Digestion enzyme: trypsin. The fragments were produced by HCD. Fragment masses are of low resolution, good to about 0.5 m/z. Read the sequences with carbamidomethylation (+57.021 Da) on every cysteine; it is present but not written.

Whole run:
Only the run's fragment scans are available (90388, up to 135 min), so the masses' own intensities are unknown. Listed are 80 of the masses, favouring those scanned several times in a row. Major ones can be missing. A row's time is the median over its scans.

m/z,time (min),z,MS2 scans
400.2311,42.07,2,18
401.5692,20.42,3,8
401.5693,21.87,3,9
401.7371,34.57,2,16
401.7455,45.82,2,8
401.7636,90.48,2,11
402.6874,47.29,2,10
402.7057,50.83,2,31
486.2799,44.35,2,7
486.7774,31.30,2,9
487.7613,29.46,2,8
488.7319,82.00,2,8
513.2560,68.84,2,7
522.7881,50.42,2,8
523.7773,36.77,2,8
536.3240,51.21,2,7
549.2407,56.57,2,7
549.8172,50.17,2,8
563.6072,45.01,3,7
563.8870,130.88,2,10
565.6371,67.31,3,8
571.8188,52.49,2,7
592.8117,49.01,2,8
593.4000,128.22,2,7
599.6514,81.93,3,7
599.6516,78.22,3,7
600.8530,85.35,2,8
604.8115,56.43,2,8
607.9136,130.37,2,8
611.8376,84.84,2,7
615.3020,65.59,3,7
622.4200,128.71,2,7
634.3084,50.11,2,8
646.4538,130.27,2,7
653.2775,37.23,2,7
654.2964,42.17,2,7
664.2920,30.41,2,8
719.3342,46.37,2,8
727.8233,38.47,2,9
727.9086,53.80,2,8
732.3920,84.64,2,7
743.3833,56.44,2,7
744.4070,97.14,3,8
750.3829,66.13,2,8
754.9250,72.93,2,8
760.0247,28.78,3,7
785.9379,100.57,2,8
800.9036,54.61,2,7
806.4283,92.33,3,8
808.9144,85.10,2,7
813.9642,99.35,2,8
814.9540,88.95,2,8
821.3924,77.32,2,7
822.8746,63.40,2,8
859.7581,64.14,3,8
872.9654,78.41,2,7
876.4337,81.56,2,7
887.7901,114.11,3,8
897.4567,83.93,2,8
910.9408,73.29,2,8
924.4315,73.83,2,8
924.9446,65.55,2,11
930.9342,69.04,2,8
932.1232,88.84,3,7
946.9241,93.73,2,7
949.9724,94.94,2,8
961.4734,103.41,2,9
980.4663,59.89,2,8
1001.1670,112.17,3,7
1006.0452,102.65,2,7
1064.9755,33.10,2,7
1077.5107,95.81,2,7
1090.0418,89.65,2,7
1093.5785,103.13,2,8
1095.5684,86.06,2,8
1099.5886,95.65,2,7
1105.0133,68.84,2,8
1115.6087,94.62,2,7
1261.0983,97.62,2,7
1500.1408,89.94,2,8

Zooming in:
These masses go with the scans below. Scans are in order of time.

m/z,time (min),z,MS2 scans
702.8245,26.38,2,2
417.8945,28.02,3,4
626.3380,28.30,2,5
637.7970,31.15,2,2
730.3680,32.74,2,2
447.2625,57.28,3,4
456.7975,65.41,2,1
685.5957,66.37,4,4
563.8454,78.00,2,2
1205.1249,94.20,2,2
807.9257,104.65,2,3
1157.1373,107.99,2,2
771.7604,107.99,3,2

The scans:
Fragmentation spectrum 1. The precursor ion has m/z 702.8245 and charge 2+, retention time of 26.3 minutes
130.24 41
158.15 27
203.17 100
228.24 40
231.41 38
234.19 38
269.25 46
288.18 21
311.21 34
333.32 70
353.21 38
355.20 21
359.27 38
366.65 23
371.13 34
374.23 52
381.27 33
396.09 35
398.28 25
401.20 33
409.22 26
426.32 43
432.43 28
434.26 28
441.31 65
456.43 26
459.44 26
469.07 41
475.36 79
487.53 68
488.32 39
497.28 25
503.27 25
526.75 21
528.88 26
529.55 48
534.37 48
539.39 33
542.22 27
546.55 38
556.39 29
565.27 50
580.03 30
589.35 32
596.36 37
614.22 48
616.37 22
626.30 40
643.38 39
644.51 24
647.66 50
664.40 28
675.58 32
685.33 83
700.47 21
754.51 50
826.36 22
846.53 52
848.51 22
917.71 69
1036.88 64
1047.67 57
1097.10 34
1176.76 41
Marked peaks:
y3 +ADK	333.32
y5 +AA	475.36
y6 +N	589.35
y8 +EQ	846.53
y9 +A	917.71
y9++	459.44
b3 +MVQ	359.27
y7-NH3	700.47
b5-NH3	542.22
a2	203.17
Likeliest peptide: MVQEAEQNAAADK
Certainty: 99%

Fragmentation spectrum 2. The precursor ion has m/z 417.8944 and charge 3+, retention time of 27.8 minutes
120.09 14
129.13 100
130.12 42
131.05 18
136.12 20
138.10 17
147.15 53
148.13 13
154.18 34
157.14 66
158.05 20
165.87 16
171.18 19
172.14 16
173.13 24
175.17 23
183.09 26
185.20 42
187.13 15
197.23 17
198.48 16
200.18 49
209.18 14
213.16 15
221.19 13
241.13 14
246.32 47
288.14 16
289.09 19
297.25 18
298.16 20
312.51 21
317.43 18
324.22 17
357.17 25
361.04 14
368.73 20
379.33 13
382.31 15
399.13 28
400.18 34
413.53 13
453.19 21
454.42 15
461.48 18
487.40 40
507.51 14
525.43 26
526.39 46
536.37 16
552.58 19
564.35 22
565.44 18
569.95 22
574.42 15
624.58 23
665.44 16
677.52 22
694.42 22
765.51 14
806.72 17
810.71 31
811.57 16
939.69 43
Marked peaks:
y1 +K	147.15
y2 +V	246.32
y4 +LQ	487.40
y5 +H	624.58
y5+++	209.18
y7 +GE	810.71
y8 +E	939.69
y10++ +AQ	569.95
b2 +LA	185.20
b7	765.51
y1-H2O	129.13
a2	157.14
y7 13C	811.57
Likeliest peptide: LAQEGEHLQVK
Certainty: 99%

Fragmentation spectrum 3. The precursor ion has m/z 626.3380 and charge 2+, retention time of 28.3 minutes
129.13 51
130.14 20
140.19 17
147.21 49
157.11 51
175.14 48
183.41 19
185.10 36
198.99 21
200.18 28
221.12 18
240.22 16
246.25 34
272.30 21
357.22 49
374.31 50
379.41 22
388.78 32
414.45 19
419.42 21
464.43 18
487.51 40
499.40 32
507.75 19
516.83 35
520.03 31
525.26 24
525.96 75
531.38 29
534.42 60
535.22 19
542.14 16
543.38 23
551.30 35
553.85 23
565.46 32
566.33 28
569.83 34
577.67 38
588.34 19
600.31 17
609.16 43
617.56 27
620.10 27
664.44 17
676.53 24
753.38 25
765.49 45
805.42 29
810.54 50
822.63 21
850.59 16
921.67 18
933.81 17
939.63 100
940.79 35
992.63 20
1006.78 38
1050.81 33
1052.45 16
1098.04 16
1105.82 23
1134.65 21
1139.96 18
Same neutral mass as scan 2, in a different charge state. The peaks in common include scan 2's b2, b7, y1, y2, y4, y7, y8 and y10++.
Marked peaks:
y1 +K	147.21
y2 +V	246.25
y3 +Q	374.31
y4 +L	487.51
y6 +EH	753.38
y7 +G	810.54
y8 +E	939.63
y9++ +Q	534.42
y10++ +A	569.83
b2 +LA	185.10
b5 +QEG	499.40
b7 +EH	765.49
b10 +LQV	1105.82
y1-H2O	129.13
a2	157.11
a8	850.59
parent-H2O++	617.56
y8 13C	940.79
Likeliest peptide: LAQEGEHLQVK
Certainty: 99%

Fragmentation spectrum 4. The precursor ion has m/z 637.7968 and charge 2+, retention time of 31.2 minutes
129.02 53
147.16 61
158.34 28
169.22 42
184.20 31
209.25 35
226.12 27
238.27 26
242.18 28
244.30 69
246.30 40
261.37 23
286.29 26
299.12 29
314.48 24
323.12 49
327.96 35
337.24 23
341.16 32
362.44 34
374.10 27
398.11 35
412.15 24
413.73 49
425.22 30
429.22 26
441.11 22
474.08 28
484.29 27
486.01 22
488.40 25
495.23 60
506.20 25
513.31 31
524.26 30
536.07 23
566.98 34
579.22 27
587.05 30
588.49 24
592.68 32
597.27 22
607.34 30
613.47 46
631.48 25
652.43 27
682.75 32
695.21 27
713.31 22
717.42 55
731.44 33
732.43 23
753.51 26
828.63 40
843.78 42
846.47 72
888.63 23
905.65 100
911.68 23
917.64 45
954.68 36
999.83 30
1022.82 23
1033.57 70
Marked peaks:
y1 +K	147.16
y2 +V	246.30
y5 +NDL	588.49
y6 +E	717.42
y7 +E	846.47
y8 +A	917.64
b2 +EN	244.30
b4 +NA	429.22
b2-H2O	226.12
b3-NH3	341.16
b4-NH3	412.15
Likeliest peptide: ENNAEENDLVK
Certainty: 99%

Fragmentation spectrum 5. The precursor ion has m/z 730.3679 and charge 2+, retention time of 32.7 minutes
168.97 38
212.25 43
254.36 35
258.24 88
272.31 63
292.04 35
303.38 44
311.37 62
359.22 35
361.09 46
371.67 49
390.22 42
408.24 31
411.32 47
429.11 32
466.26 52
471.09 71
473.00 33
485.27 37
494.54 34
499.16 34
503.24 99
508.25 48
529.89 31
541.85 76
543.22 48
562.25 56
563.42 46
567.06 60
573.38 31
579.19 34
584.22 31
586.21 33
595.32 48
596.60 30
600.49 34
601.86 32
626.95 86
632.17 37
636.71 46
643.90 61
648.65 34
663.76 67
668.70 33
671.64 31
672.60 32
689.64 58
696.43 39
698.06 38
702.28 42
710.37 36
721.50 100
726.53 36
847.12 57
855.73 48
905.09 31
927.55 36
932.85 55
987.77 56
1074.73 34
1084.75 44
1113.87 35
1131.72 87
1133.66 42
Marked peaks:
y3 +HVR	411.32
y6 +EGV	696.43
y8 +YQ	987.77
y8++	494.54
y9 +S	1074.73
y10 +G	1131.72
b3 +VGT	258.24
parent-H2O++	721.50
Likeliest peptide: VGTAGSYQEGVHVR
Certainty: 99%

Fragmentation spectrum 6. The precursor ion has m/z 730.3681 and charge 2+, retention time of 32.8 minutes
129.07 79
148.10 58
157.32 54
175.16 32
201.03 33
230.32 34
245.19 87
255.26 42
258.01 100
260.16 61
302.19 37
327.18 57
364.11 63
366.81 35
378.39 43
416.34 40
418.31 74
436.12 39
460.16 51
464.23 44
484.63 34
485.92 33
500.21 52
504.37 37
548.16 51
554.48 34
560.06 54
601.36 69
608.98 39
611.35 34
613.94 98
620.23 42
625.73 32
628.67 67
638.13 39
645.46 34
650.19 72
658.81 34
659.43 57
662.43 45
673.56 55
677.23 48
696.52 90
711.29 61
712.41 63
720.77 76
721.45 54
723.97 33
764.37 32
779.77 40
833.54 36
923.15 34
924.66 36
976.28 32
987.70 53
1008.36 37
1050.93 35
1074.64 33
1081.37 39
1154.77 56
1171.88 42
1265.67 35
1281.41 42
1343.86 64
The same precursor as scan 5 and at about the same time. Shared peaks include that scan's y6, y8 and y9.
Marked peaks:
y1 +R	175.16
y6	696.52
y8 +YQ	987.70
y9 +S	1074.64
b2 +VG	157.32
b8	764.37
a3	230.32
parent-H2O++	721.45
Likeliest peptide: VGTAGSYQEGVHVR
Certainty: 90%

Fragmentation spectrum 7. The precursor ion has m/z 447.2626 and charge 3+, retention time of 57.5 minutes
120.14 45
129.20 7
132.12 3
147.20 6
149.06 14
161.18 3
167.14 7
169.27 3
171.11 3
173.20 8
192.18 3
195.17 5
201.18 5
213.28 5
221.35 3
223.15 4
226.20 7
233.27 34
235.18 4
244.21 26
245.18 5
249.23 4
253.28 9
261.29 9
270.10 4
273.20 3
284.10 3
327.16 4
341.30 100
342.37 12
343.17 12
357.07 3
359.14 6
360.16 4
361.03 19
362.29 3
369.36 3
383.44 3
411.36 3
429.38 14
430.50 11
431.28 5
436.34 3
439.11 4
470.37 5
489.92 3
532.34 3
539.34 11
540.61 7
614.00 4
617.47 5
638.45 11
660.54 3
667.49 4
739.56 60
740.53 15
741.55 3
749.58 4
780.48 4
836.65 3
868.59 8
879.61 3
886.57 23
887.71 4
Marked peaks:
y1 +K	147.20
y2 +P	244.21
y3 +P	341.30
y8	879.61
y9++ +V	489.92
y10+++ +T	361.03
y11++ +F	614.00
b2 +LF	261.29
b3 +T	362.29
y1-H2O	129.20
a2	233.27
Imm-F	120.14
Likeliest peptide: LFTVLRPGDPPK
Certainty: 99%

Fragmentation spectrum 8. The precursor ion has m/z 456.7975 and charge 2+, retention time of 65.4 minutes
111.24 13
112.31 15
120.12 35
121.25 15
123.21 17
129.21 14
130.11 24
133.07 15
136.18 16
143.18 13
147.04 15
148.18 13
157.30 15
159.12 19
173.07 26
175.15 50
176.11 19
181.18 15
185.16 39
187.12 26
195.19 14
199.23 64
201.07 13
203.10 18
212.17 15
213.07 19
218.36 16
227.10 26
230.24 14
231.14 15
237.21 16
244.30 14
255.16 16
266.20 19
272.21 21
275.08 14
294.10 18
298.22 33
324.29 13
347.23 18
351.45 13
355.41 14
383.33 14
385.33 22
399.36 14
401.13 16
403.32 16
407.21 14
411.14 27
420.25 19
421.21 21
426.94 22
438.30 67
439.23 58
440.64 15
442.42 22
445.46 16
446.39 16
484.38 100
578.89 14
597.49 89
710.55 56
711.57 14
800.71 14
Marked peaks:
y2 +PR	272.21
y3 +L	385.33
y4 +V	484.38
y5 +I	597.49
y6 +L	710.55
b2 +TT	203.10
y2-NH3	255.16
b2-H2O	185.16
b3-H2O	298.22
y1 or a2	175.15
y6 13C	711.57
Likeliest peptide: TTLIVLPR
Certainty: 99%

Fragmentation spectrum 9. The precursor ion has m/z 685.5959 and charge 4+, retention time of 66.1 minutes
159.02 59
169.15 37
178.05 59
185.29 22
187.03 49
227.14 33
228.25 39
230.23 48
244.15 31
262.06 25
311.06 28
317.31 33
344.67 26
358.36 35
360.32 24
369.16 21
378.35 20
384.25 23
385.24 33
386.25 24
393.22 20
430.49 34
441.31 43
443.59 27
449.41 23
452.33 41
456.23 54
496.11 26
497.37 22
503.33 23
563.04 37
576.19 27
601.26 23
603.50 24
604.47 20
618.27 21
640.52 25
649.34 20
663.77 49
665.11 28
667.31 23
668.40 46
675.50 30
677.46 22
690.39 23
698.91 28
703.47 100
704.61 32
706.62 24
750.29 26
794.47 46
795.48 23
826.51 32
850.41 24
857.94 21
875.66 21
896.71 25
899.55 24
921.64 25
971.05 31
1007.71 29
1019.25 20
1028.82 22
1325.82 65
Marked peaks: -
Likeliest peptide: unknown

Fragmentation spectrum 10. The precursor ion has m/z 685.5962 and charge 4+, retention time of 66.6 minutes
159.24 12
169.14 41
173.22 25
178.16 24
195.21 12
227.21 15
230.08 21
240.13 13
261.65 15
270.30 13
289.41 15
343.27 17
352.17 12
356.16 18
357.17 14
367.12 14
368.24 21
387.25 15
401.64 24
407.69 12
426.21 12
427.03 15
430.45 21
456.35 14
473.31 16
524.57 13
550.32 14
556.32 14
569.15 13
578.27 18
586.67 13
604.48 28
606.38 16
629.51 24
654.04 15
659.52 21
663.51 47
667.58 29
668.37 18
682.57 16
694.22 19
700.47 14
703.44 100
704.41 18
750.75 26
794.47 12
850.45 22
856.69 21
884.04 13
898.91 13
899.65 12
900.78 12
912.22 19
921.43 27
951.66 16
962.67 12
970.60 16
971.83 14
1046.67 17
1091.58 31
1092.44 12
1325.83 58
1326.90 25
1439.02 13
Marked peaks:
y9	962.67
y10 +E	1091.58
y12 +PH	1325.83
y12++	663.51
y13 +I	1439.02
y16++ +N(+0.98)GT	856.69
y17++ +E	921.43
y18++ +V	970.60
b5	604.48
b6 +V	703.44
b8 +PV	899.65
b6 13C	704.41
y10 13C	1092.44
y12 13C	1326.90
Likeliest peptide: KNM(+15.99)ITVPVEN(+0.98)GTIPHEIVGENSTSR
Certainty: 65%
Not ruled out: KNM(+15.99)ITVPVENGTIPHEIVGEN(+0.98)STSR (prob. 5%); another sequence or form (prob. 30%)

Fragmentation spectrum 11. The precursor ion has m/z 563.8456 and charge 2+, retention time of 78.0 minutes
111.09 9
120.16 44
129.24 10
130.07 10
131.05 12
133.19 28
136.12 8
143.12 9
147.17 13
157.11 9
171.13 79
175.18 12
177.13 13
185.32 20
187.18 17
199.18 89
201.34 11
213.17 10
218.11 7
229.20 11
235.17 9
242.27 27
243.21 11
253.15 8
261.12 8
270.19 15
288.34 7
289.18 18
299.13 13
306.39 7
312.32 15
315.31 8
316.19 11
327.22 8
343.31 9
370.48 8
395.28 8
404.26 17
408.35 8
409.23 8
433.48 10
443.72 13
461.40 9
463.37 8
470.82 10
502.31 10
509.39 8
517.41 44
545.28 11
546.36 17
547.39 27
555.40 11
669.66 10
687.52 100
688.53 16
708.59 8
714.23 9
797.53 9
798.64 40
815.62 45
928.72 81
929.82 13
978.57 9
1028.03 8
Marked peaks:
y1 +K	147.17
y2 +A	218.11
y3 +A	289.18
y4 +D	404.26
y5 +L	517.41
y7 +GI	687.52
y8 +Q	815.62
y8++	408.35
y9 +L	928.72
b2 +VV	199.18
b3 +L	312.32
y1-H2O	129.24
y8-H2O	797.53
a2	171.13
y7 13C	688.53
y9 13C	929.82
Likeliest peptide: VVLQGILDAAK
Certainty: 99%

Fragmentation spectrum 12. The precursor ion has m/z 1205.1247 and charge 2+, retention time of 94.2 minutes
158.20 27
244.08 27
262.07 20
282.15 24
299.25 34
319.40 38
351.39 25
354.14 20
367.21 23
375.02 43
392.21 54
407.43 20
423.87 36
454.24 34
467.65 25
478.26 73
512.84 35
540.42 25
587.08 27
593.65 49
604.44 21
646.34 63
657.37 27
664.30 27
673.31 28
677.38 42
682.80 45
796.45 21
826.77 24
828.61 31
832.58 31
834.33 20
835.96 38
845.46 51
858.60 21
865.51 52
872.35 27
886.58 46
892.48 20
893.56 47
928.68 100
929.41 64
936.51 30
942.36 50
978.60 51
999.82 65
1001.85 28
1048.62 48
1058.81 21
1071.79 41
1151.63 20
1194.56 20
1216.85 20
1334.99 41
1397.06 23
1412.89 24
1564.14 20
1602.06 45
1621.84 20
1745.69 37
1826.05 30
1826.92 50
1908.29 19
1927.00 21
Marked peaks:
y3 +SGR	319.40
y6 +VVS	604.44
y10	928.68
y11 +A	999.82
y14 +TYA	1334.99
y16 +DN	1564.14
y1-NH3	158.20
y13-NH3	1216.85
b9-H2O	828.61
b11-NH3	1058.81
Likeliest peptide: VTVIATGFGDNTYAAPLGGVVSSGR
Certainty: 90%

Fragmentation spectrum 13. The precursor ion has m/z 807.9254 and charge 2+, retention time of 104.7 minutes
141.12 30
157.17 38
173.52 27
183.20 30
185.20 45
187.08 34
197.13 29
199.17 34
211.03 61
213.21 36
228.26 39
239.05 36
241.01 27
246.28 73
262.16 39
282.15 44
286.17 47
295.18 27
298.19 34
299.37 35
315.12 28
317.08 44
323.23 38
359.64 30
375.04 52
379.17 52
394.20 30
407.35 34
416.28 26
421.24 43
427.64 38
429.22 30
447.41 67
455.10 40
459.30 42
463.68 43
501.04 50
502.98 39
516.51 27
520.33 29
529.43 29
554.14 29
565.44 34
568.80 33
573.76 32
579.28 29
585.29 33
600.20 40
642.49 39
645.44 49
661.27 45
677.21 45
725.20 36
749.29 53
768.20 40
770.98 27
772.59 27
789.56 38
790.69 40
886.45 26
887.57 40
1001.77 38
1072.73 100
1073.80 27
Marked peaks:
y2 +SR	262.16
y3 +L	375.04
y7	772.59
y8 +D	887.57
y9 +N	1001.77
y10 +A	1072.73
b2 +LN	228.26
b3 +S	315.12
y1-H2O	157.17
b3-NH3	298.19
y10 13C	1073.80
Likeliest peptide: LNSDLANDLGNLLSR
Certainty: 99%

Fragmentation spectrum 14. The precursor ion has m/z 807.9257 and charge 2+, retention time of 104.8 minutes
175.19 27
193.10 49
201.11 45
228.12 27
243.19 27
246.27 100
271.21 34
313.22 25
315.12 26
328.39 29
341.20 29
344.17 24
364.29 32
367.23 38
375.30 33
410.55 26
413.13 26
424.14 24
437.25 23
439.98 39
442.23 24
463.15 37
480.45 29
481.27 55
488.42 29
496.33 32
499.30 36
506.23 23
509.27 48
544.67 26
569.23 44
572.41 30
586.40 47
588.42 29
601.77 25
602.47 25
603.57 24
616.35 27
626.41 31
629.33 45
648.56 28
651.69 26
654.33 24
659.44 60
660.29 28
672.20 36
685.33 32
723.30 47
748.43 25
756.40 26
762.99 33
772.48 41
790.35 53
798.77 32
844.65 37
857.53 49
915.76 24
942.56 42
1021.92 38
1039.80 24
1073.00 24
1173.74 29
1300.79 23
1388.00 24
Same precursor as scan 13 and at about the same time. The peaks in common include scan 13's b2, b3, y3 and y7.
Marked peaks:
y1 +R	175.19
y3 +LS	375.30
y4 +L	488.42
y5 +N	602.47
y6 +G	659.44
y7 +L	772.48
y12	1300.79
y13 +S	1388.00
b2 +LN	228.12
b3 +S	315.12
b4-NH3	413.13
parent-H2O++	798.77
y6 13C	660.29
Likeliest peptide: LNSDLANDLGNLLSR
Certainty: 90%

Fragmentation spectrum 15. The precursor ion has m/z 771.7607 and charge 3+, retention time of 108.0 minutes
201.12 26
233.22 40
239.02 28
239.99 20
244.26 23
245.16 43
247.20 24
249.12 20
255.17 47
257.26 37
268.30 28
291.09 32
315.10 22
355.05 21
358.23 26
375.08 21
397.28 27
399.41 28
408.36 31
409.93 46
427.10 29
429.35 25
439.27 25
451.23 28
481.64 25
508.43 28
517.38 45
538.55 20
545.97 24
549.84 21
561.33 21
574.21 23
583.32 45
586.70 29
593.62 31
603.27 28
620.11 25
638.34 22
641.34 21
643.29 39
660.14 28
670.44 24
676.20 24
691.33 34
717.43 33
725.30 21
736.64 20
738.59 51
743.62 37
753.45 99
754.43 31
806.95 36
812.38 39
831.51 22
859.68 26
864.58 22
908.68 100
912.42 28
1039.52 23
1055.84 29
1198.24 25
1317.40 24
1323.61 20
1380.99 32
Marked peaks:
y2 +PK	244.26
y8	738.59
y10 +GI	908.68
y11 +M(+15.99)	1055.84
y14 +PEV	1380.99
y14++	691.33
a2	233.22
a5	508.43
Likeliest peptide: FIGFAVAGVAPEVM(+15.99)GIGPVAAVPK
Certainty: 60%
Not ruled out: another sequence or form (prob. 40%)

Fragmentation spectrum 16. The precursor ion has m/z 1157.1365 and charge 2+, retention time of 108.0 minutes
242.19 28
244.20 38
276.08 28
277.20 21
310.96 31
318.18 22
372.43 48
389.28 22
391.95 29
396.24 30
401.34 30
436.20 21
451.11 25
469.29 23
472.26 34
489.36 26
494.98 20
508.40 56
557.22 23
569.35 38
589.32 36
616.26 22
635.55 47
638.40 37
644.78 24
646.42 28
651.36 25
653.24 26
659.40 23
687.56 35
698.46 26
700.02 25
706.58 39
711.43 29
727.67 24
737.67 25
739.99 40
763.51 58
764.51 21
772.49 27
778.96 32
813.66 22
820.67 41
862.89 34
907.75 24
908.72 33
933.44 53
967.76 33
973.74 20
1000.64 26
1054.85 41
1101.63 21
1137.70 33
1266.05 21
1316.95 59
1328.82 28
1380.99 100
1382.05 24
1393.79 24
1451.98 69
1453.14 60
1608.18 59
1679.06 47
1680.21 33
Marked peaks:
y2 +PK	244.20
y10	908.72
y14	1380.99
y15 +A	1451.98
y17 +GV	1608.18
y18 +A	1679.06
b3 +FIG	318.18
b6 +FAV	635.55
b7 +A	706.58
b8 +G	763.51
b9 +V	862.89
b10 +A	933.44
b8 13C	764.51
y14 13C	1382.05
y15 13C	1453.14
y18 13C	1680.21
Likeliest peptide: FIGFAVAGVAPEVM(+15.99)GIGPVAAVPK
Certainty: 90%

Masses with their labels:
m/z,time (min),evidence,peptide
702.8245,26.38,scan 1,MVQEAEQNAAADK
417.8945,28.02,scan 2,LAQEGEHLQVK
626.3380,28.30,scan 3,LAQEGEHLQVK
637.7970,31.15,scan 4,ENNAEENDLVK
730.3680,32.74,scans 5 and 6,VGTAGSYQEGVHVR
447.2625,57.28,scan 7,LFTVLRPGDPPK
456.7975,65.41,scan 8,TTLIVLPR
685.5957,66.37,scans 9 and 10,KNM(+15.99)ITVPVEN(+0.98)GTIPHEIVGENSTSR (uncertain)
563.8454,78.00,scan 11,VVLQGILDAAK
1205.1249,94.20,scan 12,VTVIATGFGDNTYAAPLGGVVSSGR
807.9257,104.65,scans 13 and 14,LNSDLANDLGNLLSR
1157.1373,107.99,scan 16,FIGFAVAGVAPEVM(+15.99)GIGPVAAVPK
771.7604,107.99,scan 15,FIGFAVAGVAPEVM(+15.99)GIGPVAAVPK (uncertain)